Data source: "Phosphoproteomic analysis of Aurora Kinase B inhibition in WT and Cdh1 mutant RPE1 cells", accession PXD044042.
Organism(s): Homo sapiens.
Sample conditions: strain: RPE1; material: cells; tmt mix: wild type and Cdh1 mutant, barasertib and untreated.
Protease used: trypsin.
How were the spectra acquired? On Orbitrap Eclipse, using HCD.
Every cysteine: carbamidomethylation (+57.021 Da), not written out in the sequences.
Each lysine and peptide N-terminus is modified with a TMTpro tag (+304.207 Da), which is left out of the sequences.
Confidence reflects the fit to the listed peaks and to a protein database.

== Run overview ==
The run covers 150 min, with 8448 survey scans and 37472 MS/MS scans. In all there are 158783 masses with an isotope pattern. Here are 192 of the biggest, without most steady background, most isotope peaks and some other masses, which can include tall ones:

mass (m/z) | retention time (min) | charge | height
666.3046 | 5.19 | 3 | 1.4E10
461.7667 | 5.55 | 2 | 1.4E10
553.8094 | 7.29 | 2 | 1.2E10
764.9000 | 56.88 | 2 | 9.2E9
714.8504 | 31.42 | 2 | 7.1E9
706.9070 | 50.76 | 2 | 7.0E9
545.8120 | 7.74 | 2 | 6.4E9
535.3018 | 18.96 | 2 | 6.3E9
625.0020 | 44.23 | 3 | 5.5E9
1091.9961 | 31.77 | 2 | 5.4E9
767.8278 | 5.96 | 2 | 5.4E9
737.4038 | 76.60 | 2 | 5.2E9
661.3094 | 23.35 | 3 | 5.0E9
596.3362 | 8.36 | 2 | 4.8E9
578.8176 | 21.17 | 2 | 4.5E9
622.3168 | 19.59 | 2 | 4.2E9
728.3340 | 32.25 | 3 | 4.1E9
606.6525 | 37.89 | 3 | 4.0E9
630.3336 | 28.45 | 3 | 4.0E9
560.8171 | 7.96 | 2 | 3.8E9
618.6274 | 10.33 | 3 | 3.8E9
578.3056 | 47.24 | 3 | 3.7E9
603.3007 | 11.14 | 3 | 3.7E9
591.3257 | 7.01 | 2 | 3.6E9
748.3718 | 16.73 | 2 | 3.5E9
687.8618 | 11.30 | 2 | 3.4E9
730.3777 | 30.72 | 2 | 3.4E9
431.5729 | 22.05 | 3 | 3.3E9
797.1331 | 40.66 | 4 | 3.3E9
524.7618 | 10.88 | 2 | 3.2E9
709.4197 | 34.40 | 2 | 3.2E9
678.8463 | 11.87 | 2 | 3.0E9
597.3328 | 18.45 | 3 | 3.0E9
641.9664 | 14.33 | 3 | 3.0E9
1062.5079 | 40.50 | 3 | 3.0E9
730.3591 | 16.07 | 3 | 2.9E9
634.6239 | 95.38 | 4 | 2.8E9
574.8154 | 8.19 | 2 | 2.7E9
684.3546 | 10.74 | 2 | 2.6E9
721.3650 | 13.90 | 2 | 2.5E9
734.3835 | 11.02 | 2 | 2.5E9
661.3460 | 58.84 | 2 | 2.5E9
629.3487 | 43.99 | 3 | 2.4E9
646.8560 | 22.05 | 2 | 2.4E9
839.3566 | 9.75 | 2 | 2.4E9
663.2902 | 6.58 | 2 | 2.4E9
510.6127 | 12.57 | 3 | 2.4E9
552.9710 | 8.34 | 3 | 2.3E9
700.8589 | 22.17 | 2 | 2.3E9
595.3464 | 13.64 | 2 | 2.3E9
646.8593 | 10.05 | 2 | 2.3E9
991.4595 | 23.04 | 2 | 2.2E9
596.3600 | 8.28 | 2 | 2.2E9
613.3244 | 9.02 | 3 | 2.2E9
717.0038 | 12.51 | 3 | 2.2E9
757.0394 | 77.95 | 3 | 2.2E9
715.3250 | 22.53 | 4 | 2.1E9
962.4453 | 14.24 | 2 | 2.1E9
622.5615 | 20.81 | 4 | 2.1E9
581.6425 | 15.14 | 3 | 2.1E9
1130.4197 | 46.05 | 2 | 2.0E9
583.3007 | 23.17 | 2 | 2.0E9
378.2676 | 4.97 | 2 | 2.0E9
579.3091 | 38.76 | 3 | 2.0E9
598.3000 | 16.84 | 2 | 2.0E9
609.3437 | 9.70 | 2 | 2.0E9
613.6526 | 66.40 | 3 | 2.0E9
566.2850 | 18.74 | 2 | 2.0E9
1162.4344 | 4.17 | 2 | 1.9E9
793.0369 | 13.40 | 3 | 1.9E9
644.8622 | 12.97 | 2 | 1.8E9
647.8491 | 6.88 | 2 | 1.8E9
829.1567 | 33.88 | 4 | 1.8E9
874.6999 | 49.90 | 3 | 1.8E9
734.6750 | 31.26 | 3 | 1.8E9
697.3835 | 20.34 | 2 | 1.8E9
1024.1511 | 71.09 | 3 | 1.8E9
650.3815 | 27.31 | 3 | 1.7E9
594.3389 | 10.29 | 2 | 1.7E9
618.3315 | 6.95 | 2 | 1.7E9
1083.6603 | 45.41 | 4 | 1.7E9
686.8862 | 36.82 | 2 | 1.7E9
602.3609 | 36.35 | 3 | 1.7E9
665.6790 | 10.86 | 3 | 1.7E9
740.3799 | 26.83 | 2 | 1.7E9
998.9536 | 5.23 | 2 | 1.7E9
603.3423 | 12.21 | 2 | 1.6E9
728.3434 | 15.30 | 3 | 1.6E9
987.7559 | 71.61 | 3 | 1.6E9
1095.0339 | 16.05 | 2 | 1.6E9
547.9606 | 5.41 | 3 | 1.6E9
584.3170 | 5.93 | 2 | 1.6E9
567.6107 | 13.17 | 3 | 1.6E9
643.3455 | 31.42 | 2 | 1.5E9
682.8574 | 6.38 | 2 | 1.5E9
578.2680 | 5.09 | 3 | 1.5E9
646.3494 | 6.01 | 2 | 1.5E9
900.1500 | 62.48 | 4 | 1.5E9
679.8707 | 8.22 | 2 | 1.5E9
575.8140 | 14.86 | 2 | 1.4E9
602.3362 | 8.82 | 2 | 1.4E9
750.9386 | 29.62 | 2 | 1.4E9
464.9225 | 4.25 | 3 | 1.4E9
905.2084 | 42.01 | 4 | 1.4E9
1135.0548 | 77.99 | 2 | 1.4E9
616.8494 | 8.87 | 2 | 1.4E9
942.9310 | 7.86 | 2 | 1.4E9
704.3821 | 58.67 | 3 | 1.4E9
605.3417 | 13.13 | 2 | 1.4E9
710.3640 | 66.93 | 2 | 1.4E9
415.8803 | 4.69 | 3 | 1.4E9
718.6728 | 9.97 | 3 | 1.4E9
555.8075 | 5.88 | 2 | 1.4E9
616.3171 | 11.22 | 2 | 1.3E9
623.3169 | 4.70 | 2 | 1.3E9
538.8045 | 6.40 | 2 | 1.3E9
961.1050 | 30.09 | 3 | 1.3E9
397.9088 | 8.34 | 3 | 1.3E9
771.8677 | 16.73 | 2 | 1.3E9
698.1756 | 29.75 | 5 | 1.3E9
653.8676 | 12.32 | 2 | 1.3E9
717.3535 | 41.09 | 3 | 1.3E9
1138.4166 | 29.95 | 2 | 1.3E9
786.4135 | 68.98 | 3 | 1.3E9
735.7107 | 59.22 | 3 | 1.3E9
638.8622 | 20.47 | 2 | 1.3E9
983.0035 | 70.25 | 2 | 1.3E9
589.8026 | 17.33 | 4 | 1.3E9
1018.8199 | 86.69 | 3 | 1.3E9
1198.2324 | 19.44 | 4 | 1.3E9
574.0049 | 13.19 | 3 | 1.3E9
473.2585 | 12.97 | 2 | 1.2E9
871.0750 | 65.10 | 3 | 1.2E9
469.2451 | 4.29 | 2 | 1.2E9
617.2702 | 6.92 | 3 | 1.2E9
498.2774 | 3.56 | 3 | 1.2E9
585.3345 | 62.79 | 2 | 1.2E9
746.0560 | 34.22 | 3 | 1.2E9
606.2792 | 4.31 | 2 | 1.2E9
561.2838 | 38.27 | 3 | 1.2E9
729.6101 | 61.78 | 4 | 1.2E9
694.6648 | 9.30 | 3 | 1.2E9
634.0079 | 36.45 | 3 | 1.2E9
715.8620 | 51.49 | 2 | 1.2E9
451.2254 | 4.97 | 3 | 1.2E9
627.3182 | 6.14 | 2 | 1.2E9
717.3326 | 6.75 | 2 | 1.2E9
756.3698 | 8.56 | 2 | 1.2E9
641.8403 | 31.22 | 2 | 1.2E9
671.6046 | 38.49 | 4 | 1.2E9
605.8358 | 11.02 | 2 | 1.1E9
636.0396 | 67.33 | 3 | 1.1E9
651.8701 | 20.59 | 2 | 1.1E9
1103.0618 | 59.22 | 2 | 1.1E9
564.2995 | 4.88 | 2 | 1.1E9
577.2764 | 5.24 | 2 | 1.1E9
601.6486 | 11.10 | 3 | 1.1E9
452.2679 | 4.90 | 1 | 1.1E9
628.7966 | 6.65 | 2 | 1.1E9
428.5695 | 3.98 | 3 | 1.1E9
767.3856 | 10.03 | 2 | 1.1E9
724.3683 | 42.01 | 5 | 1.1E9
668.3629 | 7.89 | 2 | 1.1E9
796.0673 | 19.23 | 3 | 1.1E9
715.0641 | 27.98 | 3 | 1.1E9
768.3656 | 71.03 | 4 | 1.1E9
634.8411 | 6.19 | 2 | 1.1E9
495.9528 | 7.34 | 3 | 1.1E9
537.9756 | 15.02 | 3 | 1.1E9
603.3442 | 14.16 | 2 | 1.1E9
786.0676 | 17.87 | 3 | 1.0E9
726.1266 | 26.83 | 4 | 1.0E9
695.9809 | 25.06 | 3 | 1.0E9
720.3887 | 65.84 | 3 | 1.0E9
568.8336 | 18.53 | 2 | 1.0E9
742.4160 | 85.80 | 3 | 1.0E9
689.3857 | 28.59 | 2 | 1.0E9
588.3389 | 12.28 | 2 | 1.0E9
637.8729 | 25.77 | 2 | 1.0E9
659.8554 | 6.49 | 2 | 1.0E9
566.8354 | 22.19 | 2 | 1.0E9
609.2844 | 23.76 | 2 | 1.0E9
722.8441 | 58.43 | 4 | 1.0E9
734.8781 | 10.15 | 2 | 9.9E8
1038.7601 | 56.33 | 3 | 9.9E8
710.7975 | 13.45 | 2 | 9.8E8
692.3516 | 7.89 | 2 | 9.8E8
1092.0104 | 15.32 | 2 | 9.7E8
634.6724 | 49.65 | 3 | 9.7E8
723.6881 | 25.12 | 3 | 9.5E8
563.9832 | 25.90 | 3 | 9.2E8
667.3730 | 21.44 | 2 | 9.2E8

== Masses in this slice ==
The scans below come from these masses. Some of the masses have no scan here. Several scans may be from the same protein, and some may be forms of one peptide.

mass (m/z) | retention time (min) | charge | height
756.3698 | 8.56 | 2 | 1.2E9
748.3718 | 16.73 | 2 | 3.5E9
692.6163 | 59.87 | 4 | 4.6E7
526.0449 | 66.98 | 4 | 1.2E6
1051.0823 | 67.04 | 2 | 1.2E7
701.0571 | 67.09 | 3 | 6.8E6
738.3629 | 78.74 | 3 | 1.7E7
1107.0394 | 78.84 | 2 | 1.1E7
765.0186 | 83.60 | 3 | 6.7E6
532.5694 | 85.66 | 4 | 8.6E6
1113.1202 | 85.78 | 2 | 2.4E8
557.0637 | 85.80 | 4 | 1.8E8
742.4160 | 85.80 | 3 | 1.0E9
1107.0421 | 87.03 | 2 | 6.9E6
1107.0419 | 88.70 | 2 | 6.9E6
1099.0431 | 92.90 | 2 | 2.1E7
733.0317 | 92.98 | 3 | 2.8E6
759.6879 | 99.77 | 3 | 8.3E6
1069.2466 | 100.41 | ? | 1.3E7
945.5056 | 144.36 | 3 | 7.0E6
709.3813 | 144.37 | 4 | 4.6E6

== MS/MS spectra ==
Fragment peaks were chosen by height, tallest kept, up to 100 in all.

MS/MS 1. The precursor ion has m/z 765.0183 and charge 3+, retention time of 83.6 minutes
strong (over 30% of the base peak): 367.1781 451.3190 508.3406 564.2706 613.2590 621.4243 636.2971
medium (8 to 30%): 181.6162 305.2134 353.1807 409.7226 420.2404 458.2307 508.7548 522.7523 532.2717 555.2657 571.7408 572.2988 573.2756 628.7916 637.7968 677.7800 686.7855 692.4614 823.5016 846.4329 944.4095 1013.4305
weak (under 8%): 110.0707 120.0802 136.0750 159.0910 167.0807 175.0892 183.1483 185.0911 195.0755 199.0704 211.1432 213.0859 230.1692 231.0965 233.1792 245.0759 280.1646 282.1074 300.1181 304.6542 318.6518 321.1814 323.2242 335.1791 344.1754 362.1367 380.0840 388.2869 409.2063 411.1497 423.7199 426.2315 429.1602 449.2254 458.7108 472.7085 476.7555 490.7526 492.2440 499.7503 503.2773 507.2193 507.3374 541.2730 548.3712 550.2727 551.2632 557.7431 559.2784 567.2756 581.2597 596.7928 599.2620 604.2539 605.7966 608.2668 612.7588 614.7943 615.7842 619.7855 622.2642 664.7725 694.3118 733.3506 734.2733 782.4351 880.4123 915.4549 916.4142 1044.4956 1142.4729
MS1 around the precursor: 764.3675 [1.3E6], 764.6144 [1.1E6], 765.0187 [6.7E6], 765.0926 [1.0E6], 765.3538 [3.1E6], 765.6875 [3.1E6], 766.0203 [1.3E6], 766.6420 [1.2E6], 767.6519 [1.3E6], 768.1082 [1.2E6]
Likeliest peptide: DM(+15.99)S(+79.97)PLS(+79.97)ETEMALGK (0.99)
Source protein: Microtubule-associated protein 4 (MAP4, P27816)
Marked peaks:
m/z 451.3190: y1
m/z 508.3406: y2
m/z 621.4243: y3
m/z 692.4614: y4
m/z 823.5016: y5
m/z 420.2404: b1
m/z 567.2756: b2
m/z 734.2733: b3
m/z 944.4095: b5
m/z 503.2773: b2-64
m/z 636.2971: b3-98
m/z 733.3506: b4-98
m/z 846.4329: b5-98
m/z 880.4123: b5-64
m/z 1013.4305: b6-98
m/z 1142.4729: b7-98
m/z 916.4142: a5
m/z 362.1367: internal TEM
m/z 305.2134: intact tag

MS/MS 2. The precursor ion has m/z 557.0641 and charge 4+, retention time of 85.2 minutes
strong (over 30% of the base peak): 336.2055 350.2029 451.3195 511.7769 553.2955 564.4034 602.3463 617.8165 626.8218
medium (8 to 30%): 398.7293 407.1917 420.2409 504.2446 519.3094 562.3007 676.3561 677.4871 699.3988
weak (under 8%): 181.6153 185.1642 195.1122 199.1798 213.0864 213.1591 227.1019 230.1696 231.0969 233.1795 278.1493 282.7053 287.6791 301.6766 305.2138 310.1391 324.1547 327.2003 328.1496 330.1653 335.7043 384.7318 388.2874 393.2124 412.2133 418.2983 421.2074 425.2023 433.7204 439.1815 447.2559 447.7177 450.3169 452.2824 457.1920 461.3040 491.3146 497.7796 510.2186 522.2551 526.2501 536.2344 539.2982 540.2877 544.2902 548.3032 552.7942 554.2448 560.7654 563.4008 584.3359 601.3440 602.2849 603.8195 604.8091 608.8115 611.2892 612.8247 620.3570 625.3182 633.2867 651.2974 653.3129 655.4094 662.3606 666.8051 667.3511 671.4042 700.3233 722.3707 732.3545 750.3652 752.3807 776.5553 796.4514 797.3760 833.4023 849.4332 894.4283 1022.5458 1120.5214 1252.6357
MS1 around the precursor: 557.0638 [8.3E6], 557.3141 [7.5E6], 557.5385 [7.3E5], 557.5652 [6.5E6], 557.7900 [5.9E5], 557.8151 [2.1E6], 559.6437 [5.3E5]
Likeliest peptide: DVT(+79.97)PPPETEVVLIK (0.99)
Source protein: Microtubule-associated protein 4 (MAP4, P27816)
Marked peaks:
m/z 451.3195: y1
m/z 564.4034: y2
m/z 282.7053: y2^2
m/z 677.4871: y3
m/z 776.5553: y4
m/z 420.2409: b1
m/z 519.3094: b2
m/z 700.3233: b3
m/z 797.3760: b4
m/z 894.4283: b5
m/z 1120.5214: b7
m/z 602.3463: b3-98
m/z 699.3988: b4-98
m/z 796.4514: b5-98
m/z 1022.5458: b7-98
m/z 1252.6357: b9-98
m/z 491.3146: a2
m/z 310.1391: internal PET-18
m/z 324.1547: internal PPE
m/z 328.1496: internal PET
m/z 330.1653: internal TEV
m/z 421.2074: internal PPPE
m/z 425.2023: internal PPET
m/z 457.1920: internal PETE
m/z 522.2551: internal PPPET
m/z 554.2448: internal PPETE
m/z 651.2974: internal PPPETE
m/z 653.3129: internal PPETEV
m/z 305.2138: intact tag

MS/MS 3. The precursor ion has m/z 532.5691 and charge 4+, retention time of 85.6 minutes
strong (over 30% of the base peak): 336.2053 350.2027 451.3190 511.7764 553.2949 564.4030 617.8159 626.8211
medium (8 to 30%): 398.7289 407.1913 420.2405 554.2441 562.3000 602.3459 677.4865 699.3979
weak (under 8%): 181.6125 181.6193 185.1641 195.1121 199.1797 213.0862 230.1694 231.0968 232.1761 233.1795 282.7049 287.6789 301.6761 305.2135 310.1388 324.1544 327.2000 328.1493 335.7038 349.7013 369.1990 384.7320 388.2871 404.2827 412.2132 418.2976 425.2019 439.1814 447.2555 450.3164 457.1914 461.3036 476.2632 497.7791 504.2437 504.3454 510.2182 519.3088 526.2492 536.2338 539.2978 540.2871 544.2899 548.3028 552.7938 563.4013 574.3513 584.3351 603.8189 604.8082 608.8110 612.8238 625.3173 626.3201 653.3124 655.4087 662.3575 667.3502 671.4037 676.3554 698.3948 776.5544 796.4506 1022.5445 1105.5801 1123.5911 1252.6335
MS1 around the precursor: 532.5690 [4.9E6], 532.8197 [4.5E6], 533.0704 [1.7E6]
Against scan 2, this peptide measures about 97.98 Da lighter. Shared peaks include that scan's b1, b2, y1, y2, y2^2, y3 and y4. Shifted by that mass: that scan's b3 to 602.3459, b4 to 699.3979, b5 to 796.4506, b7 to 1022.5445.
Likeliest peptide: DVT(-18.01)PPPETEVVLIK (0.90)
Source protein: Microtubule-associated protein 4 (MAP4, P27816)
Marked peaks:
m/z 451.3190: y1
m/z 564.4030: y2
m/z 282.7049: y2^2
m/z 677.4865: y3
m/z 776.5544: y4
m/z 420.2405: b1
m/z 519.3088: b2
m/z 602.3459: b3
m/z 699.3979: b4
m/z 796.4506: b5
m/z 1022.5445: b7
m/z 1123.5911: b8
m/z 1252.6335: b9
m/z 584.3351: b3-18
m/z 1105.5801: b8-18
m/z 574.3513: a3
m/z 671.4037: a4
m/z 310.1388: internal PET-18
m/z 324.1544: internal PPE
m/z 328.1493: internal PET
m/z 425.2019: internal PPET
m/z 457.1914: internal PETE
m/z 554.2441: internal PPETE
m/z 653.3124: internal PPETEV
m/z 305.2135: intact tag

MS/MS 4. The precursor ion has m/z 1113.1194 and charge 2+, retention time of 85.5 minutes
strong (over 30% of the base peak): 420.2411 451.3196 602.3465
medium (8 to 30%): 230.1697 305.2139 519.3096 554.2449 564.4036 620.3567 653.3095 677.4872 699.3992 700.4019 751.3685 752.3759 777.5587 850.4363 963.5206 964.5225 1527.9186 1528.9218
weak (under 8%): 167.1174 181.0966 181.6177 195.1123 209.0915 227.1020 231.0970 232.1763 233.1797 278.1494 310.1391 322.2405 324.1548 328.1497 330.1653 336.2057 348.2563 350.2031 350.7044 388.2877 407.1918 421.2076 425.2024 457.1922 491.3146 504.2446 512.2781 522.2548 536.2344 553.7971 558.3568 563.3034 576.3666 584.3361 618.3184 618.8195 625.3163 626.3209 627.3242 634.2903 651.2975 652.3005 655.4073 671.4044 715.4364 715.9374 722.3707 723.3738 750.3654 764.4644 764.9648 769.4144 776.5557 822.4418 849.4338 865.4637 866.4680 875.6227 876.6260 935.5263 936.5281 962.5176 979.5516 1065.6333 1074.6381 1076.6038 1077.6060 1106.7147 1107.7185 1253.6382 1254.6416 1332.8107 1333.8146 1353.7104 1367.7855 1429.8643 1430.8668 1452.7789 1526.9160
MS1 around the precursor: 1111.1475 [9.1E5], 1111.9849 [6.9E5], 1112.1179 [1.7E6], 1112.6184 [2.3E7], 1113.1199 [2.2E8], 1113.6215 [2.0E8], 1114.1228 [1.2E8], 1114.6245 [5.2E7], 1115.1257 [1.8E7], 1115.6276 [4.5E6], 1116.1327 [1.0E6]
The same neutral mass as scan 2, at another charge and at about the same time. The peaks in common include scan 2's b1, b2, y1, y2, y3 and y4.
Likeliest peptide: DVT(+79.97)PPPETEVVLIK (0.60) / DVTPPPET(+79.97)EVVLIK (0.40)
Source protein: Microtubule-associated protein 4 (MAP4, P27816)
Marked peaks (top candidate):
m/z 451.3196: y1
m/z 564.4036: y2
m/z 677.4872: y3
m/z 776.5557: y4
m/z 875.6227: y5
m/z 420.2411: b1
m/z 519.3096: b2
m/z 602.3465: b3-98
m/z 699.3992: b4-98
m/z 491.3146: a2
m/z 167.1174: internal PP-28
m/z 195.1123: internal PP
m/z 209.0915: internal PE-18
m/z 227.1020: internal PE
m/z 231.0970: internal ET
m/z 310.1391: internal PET-18
m/z 324.1548: internal PPE
m/z 328.1497: internal PET
m/z 330.1653: internal TEV
m/z 421.2076: internal PPPE
m/z 425.2024: internal PPET
m/z 457.1922: internal PETE
m/z 522.2548: internal PPPET
m/z 554.2449: internal PPETE
m/z 651.2975: internal PPPETE
m/z 653.3095: internal PPETEV
m/z 305.2139: intact tag

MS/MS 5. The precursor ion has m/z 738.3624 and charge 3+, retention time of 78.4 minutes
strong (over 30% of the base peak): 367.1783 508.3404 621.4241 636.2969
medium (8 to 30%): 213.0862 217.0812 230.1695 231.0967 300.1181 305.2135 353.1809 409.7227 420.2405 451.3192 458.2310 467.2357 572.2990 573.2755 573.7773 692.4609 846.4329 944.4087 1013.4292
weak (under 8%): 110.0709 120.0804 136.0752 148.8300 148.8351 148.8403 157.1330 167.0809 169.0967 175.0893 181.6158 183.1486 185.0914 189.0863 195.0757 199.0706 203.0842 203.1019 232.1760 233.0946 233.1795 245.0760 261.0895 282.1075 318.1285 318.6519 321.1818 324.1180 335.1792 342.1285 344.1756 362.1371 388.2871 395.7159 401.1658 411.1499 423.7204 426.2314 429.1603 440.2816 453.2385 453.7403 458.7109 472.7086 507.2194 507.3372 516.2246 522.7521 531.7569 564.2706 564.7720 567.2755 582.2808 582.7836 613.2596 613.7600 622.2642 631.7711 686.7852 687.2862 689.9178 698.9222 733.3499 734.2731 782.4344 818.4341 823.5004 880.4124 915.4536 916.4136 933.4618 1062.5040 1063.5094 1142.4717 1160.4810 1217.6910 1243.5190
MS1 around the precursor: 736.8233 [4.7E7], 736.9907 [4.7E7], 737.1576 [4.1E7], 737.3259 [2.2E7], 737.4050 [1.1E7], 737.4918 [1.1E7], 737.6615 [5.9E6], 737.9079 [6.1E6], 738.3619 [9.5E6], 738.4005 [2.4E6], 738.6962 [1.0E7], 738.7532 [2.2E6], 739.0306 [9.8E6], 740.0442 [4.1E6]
Against scan 1, the neutral mass is about 79.97 Da lighter. Recurring here: scan 1's b2, b3, b5, y1, y2, y3, y4 and y5.
Likeliest peptide: DM(+15.99)S(+79.97)PLSETEMALGK (0.99)
Source protein: Microtubule-associated protein 4 (MAP4, P27816)
Marked peaks:
m/z 451.3192: y1
m/z 508.3404: y2
m/z 621.4241: y3
m/z 692.4609: y4
m/z 823.5004: y5
m/z 420.2405: b1
m/z 567.2755: b2
m/z 734.2731: b3
m/z 944.4087: b5
m/z 1160.4810: b7
m/z 636.2969: b3-98
m/z 733.3499: b4-98
m/z 846.4329: b5-98
m/z 880.4124: b5-64
m/z 933.4618: b6-98
m/z 1013.4292: b6-18
m/z 1062.5040: b7-98
m/z 1142.4717: b7-18
m/z 1243.5190: b8-18
m/z 916.4136: a5
m/z 300.1181: internal SET-18
m/z 318.1285: internal SET
m/z 362.1371: internal TEM
m/z 305.2135: intact tag
m/z 1063.5094: b7-98 13C

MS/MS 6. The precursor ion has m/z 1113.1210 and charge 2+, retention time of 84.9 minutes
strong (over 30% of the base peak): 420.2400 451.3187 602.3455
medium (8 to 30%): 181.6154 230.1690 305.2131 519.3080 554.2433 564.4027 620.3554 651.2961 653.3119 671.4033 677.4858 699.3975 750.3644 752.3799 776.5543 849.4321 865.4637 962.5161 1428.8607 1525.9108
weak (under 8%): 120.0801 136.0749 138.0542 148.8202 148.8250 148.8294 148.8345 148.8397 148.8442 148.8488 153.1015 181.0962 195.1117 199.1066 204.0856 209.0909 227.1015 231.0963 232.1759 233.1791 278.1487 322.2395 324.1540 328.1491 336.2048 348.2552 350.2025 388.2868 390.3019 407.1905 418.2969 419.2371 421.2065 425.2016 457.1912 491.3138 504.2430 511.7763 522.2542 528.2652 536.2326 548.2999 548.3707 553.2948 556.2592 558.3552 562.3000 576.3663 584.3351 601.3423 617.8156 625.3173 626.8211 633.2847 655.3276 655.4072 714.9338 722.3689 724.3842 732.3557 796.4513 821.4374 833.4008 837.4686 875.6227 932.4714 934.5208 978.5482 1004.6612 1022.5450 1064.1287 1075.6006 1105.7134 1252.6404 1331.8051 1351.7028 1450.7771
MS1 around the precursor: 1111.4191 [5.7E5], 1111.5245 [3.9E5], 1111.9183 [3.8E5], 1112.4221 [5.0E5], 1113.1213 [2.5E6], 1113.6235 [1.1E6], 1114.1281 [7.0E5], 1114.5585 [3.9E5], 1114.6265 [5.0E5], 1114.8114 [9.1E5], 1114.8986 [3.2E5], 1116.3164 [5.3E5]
Same neutral mass as scan 2, at another charge and at about the same time. The peaks in common include that scan's b1, b2, y1, y2, y3 and y4.
Likeliest peptide: DVT(+79.97)PPPETEVVLIK (0.99)
Source protein: Microtubule-associated protein 4 (MAP4, P27816)
Marked peaks:
m/z 451.3187: y1
m/z 564.4027: y2
m/z 677.4858: y3
m/z 776.5543: y4
m/z 875.6227: y5
m/z 1004.6612: y6
m/z 1105.7134: y7
m/z 1331.8051: y9
m/z 1428.8607: y10
m/z 714.9338: y10^2
m/z 1525.9108: y11
m/z 420.2400: b1
m/z 519.3080: b2
m/z 602.3455: b3-98
m/z 699.3975: b4-98
m/z 796.4513: b5-98
m/z 1022.5450: b7-98
m/z 1252.6404: b9-98
m/z 1351.7028: b10-98
m/z 1450.7771: b11-98
m/z 491.3138: a2
m/z 1064.1287: parent-98^2
m/z 195.1117: internal PP
m/z 199.1066: internal PE-28
m/z 209.0909: internal PE-18
m/z 227.1015: internal PE
m/z 231.0963: internal ET
m/z 324.1540: internal PPE
m/z 328.1491: internal PET
m/z 421.2065: internal PPPE
m/z 425.2016: internal PPET
m/z 457.1912: internal PETE
m/z 522.2542: internal PPPET
m/z 554.2433: internal PPETE
m/z 556.2592: internal PETEV
m/z 651.2961: internal PPPETE
m/z 653.3119: internal PPETEV
m/z 655.3276: internal PETEVV
m/z 305.2131: intact tag

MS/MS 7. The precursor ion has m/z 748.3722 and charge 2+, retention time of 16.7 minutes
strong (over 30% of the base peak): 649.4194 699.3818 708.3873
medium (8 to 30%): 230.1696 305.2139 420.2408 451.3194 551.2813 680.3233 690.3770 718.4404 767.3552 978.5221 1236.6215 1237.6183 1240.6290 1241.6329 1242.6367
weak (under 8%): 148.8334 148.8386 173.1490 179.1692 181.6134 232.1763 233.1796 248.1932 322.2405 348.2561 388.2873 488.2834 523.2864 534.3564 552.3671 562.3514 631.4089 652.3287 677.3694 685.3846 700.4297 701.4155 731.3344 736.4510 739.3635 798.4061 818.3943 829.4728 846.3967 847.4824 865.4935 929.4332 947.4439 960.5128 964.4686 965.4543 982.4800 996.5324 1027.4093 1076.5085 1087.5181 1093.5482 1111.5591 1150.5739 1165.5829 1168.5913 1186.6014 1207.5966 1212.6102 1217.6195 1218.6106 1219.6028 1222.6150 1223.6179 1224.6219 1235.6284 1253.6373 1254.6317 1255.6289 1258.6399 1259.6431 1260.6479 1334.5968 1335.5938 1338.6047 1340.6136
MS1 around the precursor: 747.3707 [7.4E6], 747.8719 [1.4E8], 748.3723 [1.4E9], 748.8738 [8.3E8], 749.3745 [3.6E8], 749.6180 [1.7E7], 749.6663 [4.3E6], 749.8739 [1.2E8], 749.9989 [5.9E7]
Likeliest peptide: DMES(+79.97)PTK (0.99)
Source protein: Microtubule-associated protein 4 (MAP4, P27816)
Marked peaks:
m/z 451.3194: y1
m/z 552.3671: y2
m/z 649.4194: y3
m/z 1076.5085: y6
m/z 420.2408: b1
m/z 551.2813: b2
m/z 680.3233: b3
m/z 534.3564: y2-18
m/z 631.4089: y3-18
m/z 718.4404: y4-98
m/z 798.4061: y4-18
m/z 847.4824: y5-98
m/z 978.5221: y6-98
m/z 846.3967: b5-98
m/z 947.4439: b6-98
m/z 1027.4093: b6-18
m/z 523.2864: a2
m/z 652.3287: a3
m/z 699.3818: parent-98^2
m/z 739.3635: parent-18^2
m/z 305.2139: intact tag

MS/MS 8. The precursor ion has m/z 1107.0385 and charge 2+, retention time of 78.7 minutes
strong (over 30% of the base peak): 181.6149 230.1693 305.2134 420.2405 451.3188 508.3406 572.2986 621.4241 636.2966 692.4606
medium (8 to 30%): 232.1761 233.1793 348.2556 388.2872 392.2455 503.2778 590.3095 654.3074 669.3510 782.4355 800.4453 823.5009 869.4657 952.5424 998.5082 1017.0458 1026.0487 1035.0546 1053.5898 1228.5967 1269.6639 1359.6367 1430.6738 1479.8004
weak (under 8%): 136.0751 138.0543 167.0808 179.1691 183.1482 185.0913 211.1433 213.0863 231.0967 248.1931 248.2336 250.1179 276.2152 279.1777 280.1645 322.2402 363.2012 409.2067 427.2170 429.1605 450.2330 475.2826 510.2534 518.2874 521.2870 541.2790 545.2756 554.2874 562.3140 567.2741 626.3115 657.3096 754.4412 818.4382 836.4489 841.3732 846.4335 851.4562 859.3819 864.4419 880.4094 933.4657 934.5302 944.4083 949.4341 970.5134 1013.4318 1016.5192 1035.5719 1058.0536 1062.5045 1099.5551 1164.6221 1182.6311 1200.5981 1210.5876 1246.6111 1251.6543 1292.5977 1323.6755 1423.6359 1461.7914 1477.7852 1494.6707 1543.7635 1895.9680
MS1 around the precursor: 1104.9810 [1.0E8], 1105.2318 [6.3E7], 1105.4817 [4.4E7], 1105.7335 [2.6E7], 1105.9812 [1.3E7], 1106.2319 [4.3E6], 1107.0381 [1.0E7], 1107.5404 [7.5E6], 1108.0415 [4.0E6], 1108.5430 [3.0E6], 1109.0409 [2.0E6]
Same neutral mass as scan 5, at another charge and at about the same time. Recurring here: scan 5's b1, b2, b5, y1, y2, y3, y4 and y5.
Likeliest peptide: DM(+15.99)S(+79.97)PLSETEMALGK (0.99)
Source protein: Microtubule-associated protein 4 (MAP4, P27816)
Marked peaks:
m/z 451.3188: y1
m/z 508.3406: y2
m/z 621.4241: y3
m/z 692.4606: y4
m/z 823.5009: y5
m/z 952.5424: y6
m/z 1053.5898: y7
m/z 1182.6311: y8
m/z 1269.6639: y9
m/z 1479.8004: y11
m/z 420.2405: b1
m/z 567.2741: b2
m/z 944.4083: b5
m/z 934.5302: y6-18
m/z 1035.5719: y7-18
m/z 1164.6221: y8-18
m/z 1251.6543: y9-18
m/z 1461.7914: y11-18
m/z 503.2778: b2-64
m/z 636.2966: b3-98
m/z 846.4335: b5-98
m/z 880.4094: b5-64
m/z 933.4657: b6-98
m/z 1013.4318: b6-18
m/z 1062.5045: b7-98
m/z 1292.5977: b9-98
m/z 1423.6359: b10-98
m/z 1494.6707: b11-98
m/z 392.2455: a1
m/z 1058.0536: parent-98^2
m/z 183.1482: internal PL-28
m/z 211.1433: internal PL
m/z 213.0863: internal ET-18
m/z 231.0967: internal ET
m/z 427.2170: internal PLSE
m/z 657.3096: internal PLSETE
m/z 305.2134: intact tag

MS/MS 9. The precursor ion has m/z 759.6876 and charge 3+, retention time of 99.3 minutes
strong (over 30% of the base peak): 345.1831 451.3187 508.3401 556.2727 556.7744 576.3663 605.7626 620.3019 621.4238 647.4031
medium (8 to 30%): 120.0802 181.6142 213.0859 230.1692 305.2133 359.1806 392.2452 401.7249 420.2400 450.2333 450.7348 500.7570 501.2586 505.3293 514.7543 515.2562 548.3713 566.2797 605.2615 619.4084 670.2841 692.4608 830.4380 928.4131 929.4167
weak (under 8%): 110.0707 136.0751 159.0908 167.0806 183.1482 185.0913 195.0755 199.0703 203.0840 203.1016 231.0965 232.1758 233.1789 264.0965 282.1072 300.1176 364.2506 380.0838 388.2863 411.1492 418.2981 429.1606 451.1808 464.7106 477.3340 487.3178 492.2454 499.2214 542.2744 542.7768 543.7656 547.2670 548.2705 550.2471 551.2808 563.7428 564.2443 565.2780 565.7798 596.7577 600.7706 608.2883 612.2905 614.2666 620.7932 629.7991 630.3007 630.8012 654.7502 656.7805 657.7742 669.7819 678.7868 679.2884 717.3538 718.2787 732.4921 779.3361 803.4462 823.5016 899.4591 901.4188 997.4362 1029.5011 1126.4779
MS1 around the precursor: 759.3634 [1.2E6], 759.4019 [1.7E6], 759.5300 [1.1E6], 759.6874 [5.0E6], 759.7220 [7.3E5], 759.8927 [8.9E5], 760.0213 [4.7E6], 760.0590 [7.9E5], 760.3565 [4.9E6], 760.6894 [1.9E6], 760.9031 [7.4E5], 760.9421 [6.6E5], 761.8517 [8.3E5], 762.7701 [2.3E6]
Relative to scan 1, this peptide measures about 15.99 Da lighter. The peaks in common include that scan's b1, y1, y2, y3, y4 and y5. Moved by the same mass: that scan's b2 to 551.2808, b3 to 718.2787, b5 to 928.4131.
Likeliest peptide: DMS(+79.97)PLS(+79.97)ETEMALGK (0.99)
Source protein: Microtubule-associated protein 4 (MAP4, P27816)
Marked peaks:
m/z 451.3187: y1
m/z 508.3401: y2
m/z 621.4238: y3
m/z 692.4608: y4
m/z 823.5016: y5
m/z 420.2400: b1
m/z 551.2808: b2
m/z 718.2787: b3
m/z 928.4131: b5
m/z 620.3019: b3-98
m/z 717.3538: b4-98
m/z 830.4380: b5-98
m/z 997.4362: b6-98
m/z 1126.4779: b7-98
m/z 392.2452: a1
m/z 305.2133: intact tag
m/z 929.4167: b5 13C

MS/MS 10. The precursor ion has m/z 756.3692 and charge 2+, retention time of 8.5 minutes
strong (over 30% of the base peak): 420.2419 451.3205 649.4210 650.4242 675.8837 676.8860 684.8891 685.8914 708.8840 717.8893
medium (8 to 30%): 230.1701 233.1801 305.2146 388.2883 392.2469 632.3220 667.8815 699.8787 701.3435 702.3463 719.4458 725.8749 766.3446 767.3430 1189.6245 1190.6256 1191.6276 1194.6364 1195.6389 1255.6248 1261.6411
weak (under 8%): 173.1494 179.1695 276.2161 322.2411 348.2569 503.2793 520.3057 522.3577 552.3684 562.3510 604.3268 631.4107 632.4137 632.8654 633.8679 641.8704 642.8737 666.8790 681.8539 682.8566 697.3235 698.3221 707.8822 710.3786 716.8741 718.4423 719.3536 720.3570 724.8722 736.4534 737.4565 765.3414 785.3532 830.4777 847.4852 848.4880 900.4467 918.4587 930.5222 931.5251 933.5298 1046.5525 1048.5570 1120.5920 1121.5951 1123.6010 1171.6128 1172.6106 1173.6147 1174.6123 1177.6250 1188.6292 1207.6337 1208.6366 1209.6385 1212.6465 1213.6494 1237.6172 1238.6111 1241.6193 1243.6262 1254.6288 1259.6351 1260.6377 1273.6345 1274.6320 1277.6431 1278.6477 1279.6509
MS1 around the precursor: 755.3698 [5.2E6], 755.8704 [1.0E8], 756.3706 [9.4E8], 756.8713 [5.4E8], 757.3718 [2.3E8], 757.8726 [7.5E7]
Against scan 7, the neutral mass is about 15.99 Da heavier. Recurring here: that scan's b1, y1, y2 and y3.
Likeliest peptide: DM(+15.99)ES(+79.97)PTK (0.90)
Source protein: Microtubule-associated protein 4 (MAP4, P27816)
Marked peaks:
m/z 451.3205: y1
m/z 552.3684: y2
m/z 649.4210: y3
m/z 420.2419: b1
m/z 631.4107: y3-18
m/z 718.4423: y4-98
m/z 847.4852: y5-98
m/z 503.2793: b2-64
m/z 632.3220: b3-64
m/z 765.3414: b4-98
m/z 392.2469: a1
m/z 305.2146: intact tag

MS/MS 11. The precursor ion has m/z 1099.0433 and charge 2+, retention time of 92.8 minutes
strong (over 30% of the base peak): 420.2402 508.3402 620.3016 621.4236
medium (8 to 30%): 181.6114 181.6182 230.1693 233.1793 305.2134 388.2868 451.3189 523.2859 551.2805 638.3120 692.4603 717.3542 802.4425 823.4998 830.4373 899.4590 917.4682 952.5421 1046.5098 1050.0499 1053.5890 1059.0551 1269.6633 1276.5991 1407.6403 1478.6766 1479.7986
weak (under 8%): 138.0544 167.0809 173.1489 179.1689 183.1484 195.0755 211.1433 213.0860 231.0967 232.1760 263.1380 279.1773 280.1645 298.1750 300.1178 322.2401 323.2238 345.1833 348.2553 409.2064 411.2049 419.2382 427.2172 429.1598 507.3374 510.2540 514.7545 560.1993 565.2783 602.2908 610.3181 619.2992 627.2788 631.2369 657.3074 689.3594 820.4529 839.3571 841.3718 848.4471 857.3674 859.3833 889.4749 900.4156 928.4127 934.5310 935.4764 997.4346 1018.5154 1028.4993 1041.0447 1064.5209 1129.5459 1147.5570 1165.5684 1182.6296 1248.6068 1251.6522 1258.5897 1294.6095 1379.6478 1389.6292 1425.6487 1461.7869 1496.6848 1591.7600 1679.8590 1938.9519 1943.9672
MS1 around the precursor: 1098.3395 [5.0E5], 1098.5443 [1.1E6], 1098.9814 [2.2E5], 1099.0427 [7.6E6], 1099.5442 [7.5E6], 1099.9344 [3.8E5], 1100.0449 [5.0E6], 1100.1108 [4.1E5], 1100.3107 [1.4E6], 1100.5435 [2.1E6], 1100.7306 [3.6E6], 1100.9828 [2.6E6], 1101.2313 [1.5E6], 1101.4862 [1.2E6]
Compared with scan 9, the neutral mass is about 79.97 Da lighter. Shared peaks include scan 9's b1, b2, b5, y1, y2, y3, y4 and y5.
Likeliest peptide: DMS(+79.97)PLSETEMALGK (0.99)
Source protein: Microtubule-associated protein 4 (MAP4, P27816)
Marked peaks:
m/z 451.3189: y1
m/z 508.3402: y2
m/z 621.4236: y3
m/z 692.4603: y4
m/z 823.4998: y5
m/z 952.5421: y6
m/z 1053.5890: y7
m/z 1182.6296: y8
m/z 1269.6633: y9
m/z 1479.7986: y11
m/z 420.2402: b1
m/z 551.2805: b2
m/z 928.4127: b5
m/z 934.5310: y6-18
m/z 1251.6522: y9-18
m/z 1461.7869: y11-18
m/z 1679.8590: y13-98
m/z 620.3016: b3-98
m/z 717.3542: b4-98
m/z 830.4373: b5-98
m/z 917.4682: b6-98
m/z 997.4346: b6-18
m/z 1046.5098: b7-98
m/z 1147.5570: b8-98
m/z 1276.5991: b9-98
m/z 1407.6403: b10-98
m/z 1478.6766: b11-98
m/z 1591.7600: b12-98
m/z 523.2859: a2
m/z 900.4156: a5
m/z 1050.0499: parent-98^2
m/z 183.1484: internal PL-28
m/z 211.1433: internal PL
m/z 213.0860: internal ET-18
m/z 231.0967: internal ET
m/z 280.1645: internal PLS-18
m/z 298.1750: internal PLS
m/z 427.2172: internal PLSE
m/z 657.3074: internal PLSETE
m/z 305.2134: intact tag

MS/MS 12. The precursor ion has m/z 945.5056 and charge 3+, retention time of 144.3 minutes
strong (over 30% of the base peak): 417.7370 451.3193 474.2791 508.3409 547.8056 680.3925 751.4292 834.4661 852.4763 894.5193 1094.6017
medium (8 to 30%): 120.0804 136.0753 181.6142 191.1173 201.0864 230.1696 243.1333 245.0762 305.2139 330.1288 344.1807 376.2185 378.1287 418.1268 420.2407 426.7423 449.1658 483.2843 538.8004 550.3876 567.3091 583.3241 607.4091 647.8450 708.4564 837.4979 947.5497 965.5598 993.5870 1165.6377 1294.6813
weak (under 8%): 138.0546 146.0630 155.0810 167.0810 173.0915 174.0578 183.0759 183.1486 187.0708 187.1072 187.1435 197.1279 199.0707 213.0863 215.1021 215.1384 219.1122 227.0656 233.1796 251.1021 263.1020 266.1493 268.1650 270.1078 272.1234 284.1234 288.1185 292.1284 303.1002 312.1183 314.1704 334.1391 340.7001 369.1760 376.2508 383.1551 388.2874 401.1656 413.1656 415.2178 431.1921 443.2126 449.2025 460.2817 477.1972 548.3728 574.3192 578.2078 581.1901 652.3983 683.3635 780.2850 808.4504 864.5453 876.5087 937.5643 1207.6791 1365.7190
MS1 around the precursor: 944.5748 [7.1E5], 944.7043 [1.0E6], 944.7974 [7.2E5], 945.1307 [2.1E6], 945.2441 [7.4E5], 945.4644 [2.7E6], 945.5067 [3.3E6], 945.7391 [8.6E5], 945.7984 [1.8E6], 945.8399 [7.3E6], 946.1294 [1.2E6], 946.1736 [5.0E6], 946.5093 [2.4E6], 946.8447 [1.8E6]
Likeliest peptide: DFIATLEAEAFDDVVGETVGK (0.99)
Source protein: Microtubule-associated protein 4 (MAP4, P27816)
Marked peaks:
m/z 451.3193: y1
m/z 508.3409: y2
m/z 607.4091: y3
m/z 708.4564: y4
m/z 837.4979: y5
m/z 894.5193: y6
m/z 993.5870: y7
m/z 1207.6791: y9
m/z 420.2407: b1
m/z 567.3091: b2
m/z 680.3925: b3
m/z 751.4292: b4
m/z 852.4763: b5
m/z 965.5598: b6
m/z 1094.6017: b7
m/z 1165.6377: b8
m/z 1294.6813: b9
m/z 1365.7190: b10
m/z 876.5087: y6-18
m/z 834.4661: b5-18
m/z 947.5497: b6-18
m/z 652.3983: a3
m/z 937.5643: a6
m/z 155.0810: internal AT-18
m/z 173.0915: internal AT
m/z 183.0759: internal EA-18
m/z 187.0708: internal GE
m/z 187.1072: internal DV-28
m/z 187.1435: internal TL-28
m/z 191.1173: internal AF-28
m/z 197.1279: internal TL-18
m/z 201.0864: internal EA
m/z 215.1021: internal DV
m/z 215.1384: internal TL
m/z 219.1122: internal AF
m/z 243.1333: internal LE
m/z 263.1020: internal FD
m/z 270.1078: internal GET-18
m/z 272.1234: internal AEA
m/z 288.1185: internal GET
m/z 312.1183: internal EAE-18
m/z 314.1704: internal LEA
m/z 330.1288: internal EAE
m/z 334.1391: internal AFD
m/z 344.1807: internal TLE
m/z 378.1287: internal FDD
m/z 401.1656: internal EAEA
m/z 415.2178: internal ATLE
m/z 443.2126: internal LEAE
m/z 449.1658: internal AFDD
m/z 477.1972: internal FDDV
m/z 120.0804: imm F
m/z 305.2139: intact tag

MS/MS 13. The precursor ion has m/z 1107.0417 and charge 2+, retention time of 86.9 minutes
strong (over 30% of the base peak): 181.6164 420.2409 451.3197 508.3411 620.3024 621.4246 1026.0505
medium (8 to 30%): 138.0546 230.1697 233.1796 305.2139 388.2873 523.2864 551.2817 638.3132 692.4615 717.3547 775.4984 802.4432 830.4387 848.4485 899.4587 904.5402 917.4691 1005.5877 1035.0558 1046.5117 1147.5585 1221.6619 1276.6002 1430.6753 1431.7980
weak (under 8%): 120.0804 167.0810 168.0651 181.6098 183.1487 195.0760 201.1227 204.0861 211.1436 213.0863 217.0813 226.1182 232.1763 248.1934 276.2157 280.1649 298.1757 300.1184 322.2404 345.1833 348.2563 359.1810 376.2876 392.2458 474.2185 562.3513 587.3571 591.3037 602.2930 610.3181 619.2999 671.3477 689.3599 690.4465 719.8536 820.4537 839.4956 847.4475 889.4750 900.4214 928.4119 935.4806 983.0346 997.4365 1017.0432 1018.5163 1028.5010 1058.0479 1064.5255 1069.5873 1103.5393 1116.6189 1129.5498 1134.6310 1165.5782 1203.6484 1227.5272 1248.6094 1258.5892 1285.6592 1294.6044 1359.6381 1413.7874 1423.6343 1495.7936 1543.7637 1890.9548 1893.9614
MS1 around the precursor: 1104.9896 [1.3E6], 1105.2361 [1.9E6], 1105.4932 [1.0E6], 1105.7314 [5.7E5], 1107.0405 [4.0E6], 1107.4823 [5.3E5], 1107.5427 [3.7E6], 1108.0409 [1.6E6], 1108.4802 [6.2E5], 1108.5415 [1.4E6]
Same neutral mass as scan 5, at another charge, but 8 min later. A modification may sit on another residue here, which would move the fragments between the two sites. Shared peaks include scan 5's b1, y1, y2, y3 and y4.
Likeliest peptide: DMS(+79.97)PLSETEM(+15.99)ALGK (0.99)
Source protein: Microtubule-associated protein 4 (MAP4, P27816)
Marked peaks:
m/z 451.3197: y1
m/z 508.3411: y2
m/z 621.4246: y3
m/z 692.4615: y4
m/z 839.4956: y5
m/z 1069.5873: y7
m/z 1285.6592: y9
m/z 1495.7936: y11
m/z 420.2409: b1
m/z 551.2817: b2
m/z 928.4119: b5
m/z 775.4984: y5-64
m/z 904.5402: y6-64
m/z 1005.5877: y7-64
m/z 1134.6310: y8-64
m/z 591.3037: y8-17^2
m/z 1221.6619: y9-64
m/z 1431.7980: y11-64
m/z 620.3024: b3-98
m/z 717.3547: b4-98
m/z 830.4387: b5-98
m/z 917.4691: b6-98
m/z 997.4365: b6-18
m/z 1046.5117: b7-98
m/z 1147.5585: b8-98
m/z 1227.5272: b8-18
m/z 1276.6002: b9-98
m/z 1423.6343: b10-98
m/z 392.2458: a1
m/z 523.2864: a2
m/z 900.4214: a5
m/z 1058.0479: parent-98^2
m/z 183.1487: internal PL-28
m/z 201.1227: internal LS
m/z 211.1436: internal PL
m/z 217.0813: internal SE
m/z 280.1649: internal PLS-18
m/z 298.1757: internal PLS
m/z 305.2139: intact tag

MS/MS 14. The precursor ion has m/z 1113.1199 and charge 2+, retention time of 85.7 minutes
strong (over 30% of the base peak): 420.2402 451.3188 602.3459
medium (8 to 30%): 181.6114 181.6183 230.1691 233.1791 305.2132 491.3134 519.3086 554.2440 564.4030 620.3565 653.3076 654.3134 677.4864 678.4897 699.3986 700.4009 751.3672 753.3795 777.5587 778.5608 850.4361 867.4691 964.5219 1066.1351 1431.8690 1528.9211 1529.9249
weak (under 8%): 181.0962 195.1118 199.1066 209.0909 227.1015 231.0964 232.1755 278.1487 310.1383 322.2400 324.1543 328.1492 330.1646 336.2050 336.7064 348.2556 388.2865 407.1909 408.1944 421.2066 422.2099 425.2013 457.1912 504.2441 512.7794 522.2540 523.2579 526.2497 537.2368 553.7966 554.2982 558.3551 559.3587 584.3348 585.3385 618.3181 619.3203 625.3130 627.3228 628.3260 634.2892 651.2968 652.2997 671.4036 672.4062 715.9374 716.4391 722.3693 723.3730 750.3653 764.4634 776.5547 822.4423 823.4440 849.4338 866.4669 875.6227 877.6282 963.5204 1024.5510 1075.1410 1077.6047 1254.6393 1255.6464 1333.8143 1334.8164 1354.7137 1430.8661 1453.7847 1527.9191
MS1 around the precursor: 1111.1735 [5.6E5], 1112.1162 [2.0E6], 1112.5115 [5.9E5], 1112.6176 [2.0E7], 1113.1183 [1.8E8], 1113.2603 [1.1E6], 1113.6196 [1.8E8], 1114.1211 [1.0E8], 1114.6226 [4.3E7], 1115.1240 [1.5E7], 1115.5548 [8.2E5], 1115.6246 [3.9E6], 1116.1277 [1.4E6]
Same neutral mass as scan 2, at another charge and at about the same time. Recurring here: scan 2's b1, b2, y1, y2, y3 and y4.
Likeliest peptide: DVT(+79.97)PPPETEVVLIK (0.70) / DVTPPPET(+79.97)EVVLIK (0.30)
Source protein: Microtubule-associated protein 4 (MAP4, P27816)
Marked peaks (top candidate):
m/z 451.3188: y1
m/z 564.4030: y2
m/z 677.4864: y3
m/z 776.5547: y4
m/z 875.6227: y5
m/z 420.2402: b1
m/z 519.3086: b2
m/z 602.3459: b3-98
m/z 699.3986: b4-98
m/z 491.3134: a2
m/z 310.1383: internal PET-18
m/z 324.1543: internal PPE
m/z 328.1492: internal PET
m/z 330.1646: internal TEV
m/z 421.2066: internal PPPE
m/z 425.2013: internal PPET
m/z 457.1912: internal PETE
m/z 522.2540: internal PPPET
m/z 554.2440: internal PPETE
m/z 651.2968: internal PPPETE
m/z 653.3076: internal PPETEV
m/z 305.2132: intact tag

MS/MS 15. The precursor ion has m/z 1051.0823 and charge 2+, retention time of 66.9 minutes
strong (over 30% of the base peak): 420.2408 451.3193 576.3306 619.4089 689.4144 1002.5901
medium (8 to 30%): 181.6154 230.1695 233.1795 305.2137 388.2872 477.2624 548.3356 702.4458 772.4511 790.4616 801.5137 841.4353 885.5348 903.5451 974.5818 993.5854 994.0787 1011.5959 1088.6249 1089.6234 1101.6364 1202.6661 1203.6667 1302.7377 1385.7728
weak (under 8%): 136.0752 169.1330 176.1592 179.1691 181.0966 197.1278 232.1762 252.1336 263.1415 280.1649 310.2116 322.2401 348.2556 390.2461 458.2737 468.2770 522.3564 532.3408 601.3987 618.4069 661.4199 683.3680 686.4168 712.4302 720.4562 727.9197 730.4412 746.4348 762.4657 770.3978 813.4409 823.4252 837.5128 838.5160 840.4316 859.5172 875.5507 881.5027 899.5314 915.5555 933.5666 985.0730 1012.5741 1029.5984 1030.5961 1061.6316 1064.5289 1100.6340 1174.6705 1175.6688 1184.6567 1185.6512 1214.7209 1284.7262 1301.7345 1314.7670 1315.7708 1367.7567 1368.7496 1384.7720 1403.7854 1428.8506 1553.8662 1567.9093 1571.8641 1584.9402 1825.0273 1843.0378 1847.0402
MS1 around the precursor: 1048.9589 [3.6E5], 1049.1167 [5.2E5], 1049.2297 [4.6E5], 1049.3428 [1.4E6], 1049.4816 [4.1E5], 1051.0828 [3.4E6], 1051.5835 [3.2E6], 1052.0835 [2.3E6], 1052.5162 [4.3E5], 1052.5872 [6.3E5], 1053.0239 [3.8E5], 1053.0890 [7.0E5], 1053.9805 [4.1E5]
Likeliest peptide: DGVLTLANNVT(+79.97)PAK (0.99)
Source protein: Microtubule-associated protein 4 (MAP4, P27816)
Marked peaks:
m/z 451.3193: y1
m/z 522.3564: y2
m/z 619.4089: y3
m/z 420.2408: b1
m/z 477.2624: b2
m/z 576.3306: b3
m/z 689.4144: b4
m/z 790.4616: b5
m/z 903.5451: b6
m/z 974.5818: b7
m/z 1088.6249: b8
m/z 1202.6661: b9
m/z 1301.7345: b10
m/z 601.3987: y3-18
m/z 702.4458: y4-98
m/z 801.5137: y5-98
m/z 915.5555: y6-98
m/z 1029.5984: y7-98
m/z 1100.6340: y8-98
m/z 1314.7670: y10-98
m/z 772.4511: b5-18
m/z 885.5348: b6-18
m/z 1184.6567: b9-18
m/z 1185.6512: b9-17
m/z 1384.7720: b11-98
m/z 548.3356: a3
m/z 661.4199: a4
m/z 762.4657: a5
m/z 875.5507: a6
m/z 1174.6705: a9
m/z 305.2137: intact tag
m/z 1089.6234: b8 13C
m/z 1101.6364: y8-98 13C
m/z 1203.6667: b9 13C

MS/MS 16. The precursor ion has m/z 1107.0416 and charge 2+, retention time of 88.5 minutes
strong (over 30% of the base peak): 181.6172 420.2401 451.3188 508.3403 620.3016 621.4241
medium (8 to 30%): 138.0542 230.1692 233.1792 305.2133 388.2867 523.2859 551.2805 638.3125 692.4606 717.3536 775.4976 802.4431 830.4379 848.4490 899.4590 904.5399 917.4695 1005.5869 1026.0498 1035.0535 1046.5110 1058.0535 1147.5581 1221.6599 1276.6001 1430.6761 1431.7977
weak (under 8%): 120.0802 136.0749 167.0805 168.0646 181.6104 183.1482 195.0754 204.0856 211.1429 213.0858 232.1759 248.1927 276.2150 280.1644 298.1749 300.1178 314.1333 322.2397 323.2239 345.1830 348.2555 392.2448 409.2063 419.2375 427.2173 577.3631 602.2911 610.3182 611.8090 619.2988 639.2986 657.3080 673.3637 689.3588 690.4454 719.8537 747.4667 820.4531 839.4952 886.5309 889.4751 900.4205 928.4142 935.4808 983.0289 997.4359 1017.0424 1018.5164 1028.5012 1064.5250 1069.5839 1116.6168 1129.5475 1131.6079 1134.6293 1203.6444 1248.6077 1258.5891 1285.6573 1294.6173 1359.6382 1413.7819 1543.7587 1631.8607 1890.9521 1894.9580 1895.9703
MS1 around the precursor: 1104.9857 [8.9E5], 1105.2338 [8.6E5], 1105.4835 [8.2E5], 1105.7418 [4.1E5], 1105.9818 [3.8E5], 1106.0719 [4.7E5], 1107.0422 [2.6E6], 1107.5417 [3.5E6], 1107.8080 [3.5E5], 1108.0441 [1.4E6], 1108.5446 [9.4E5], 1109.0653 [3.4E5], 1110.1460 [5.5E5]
Same precursor as scan 13, but 2 min later. Recurring here: that scan's b5, y1, y2, y3, y4, y5, y7 and y9.
Likeliest peptide: DMS(+79.97)PLSETEM(+15.99)ALGK (0.98)
Source protein: Microtubule-associated protein 4 (MAP4, P27816)
Marked peaks:
m/z 451.3188: y1
m/z 508.3403: y2
m/z 621.4241: y3
m/z 692.4606: y4
m/z 839.4952: y5
m/z 1069.5839: y7
m/z 1285.6573: y9
m/z 420.2401: b1
m/z 551.2805: b2
m/z 928.4142: b5
m/z 775.4976: y5-64
m/z 904.5399: y6-64
m/z 1005.5869: y7-64
m/z 1134.6293: y8-64
m/z 1221.6599: y9-64
m/z 1431.7977: y11-64
m/z 620.3016: b3-98
m/z 717.3536: b4-98
m/z 830.4379: b5-98
m/z 917.4695: b6-98
m/z 997.4359: b6-18
m/z 1046.5110: b7-98
m/z 1147.5581: b8-98
m/z 1276.6001: b9-98
m/z 392.2448: a1
m/z 523.2859: a2
m/z 900.4205: a5
m/z 1058.0535: parent-98^2
m/z 183.1482: internal PL-28
m/z 211.1429: internal PL
m/z 280.1644: internal PLS-18
m/z 298.1749: internal PLS
m/z 427.2173: internal PLSE
m/z 657.3080: internal PLSETE
m/z 305.2133: intact tag

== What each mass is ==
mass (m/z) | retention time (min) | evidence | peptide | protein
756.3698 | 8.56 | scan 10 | DM(+15.99)ES(+79.97)PTK | MAP4
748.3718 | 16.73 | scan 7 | DMES(+79.97)PTK | MAP4
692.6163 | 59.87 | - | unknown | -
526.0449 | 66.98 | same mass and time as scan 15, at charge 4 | DGVLTLANNVT(+79.97)PAK | MAP4
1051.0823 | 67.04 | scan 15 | DGVLTLANNVT(+79.97)PAK | MAP4
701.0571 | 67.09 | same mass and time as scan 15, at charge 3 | DGVLTLANNVT(+79.97)PAK | MAP4
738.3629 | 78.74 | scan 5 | DM(+15.99)S(+79.97)PLSETEMALGK | MAP4
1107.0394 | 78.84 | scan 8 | DM(+15.99)S(+79.97)PLSETEMALGK | MAP4
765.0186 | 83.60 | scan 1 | DM(+15.99)S(+79.97)PLS(+79.97)ETEMALGK | MAP4
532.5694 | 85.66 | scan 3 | DVT(-18.01)PPPETEVVLIK | MAP4
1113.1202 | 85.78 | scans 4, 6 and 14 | DVT(+79.97)PPPETEVVLIK | MAP4
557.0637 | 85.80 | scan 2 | DVT(+79.97)PPPETEVVLIK | MAP4
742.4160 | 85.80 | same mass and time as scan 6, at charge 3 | DVT(+79.97)PPPETEVVLIK | MAP4
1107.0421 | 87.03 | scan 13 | DMS(+79.97)PLSETEM(+15.99)ALGK | MAP4
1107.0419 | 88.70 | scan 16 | DMS(+79.97)PLSETEM(+15.99)ALGK | MAP4
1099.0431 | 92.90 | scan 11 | DMS(+79.97)PLSETEMALGK | MAP4
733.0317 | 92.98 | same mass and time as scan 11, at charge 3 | DMS(+79.97)PLSETEMALGK | MAP4
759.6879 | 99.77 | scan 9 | DMS(+79.97)PLS(+79.97)ETEMALGK | MAP4
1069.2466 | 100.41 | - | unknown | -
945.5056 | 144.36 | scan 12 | DFIATLEAEAFDDVVGETVGK | MAP4
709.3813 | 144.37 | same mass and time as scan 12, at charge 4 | DFIATLEAEAFDDVVGETVGK | MAP4

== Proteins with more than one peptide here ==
- Scans 1, 2, 3, 4, 5, 6, 7, 8, 9, 10, 11, 12, 13, 14, 15 and 16: 5 peptides of Microtubule-associated protein 4 (MAP4, P27816). These scans cover residues 24-44, 277-283, 505-532 and 561-574 of its 1152 residues.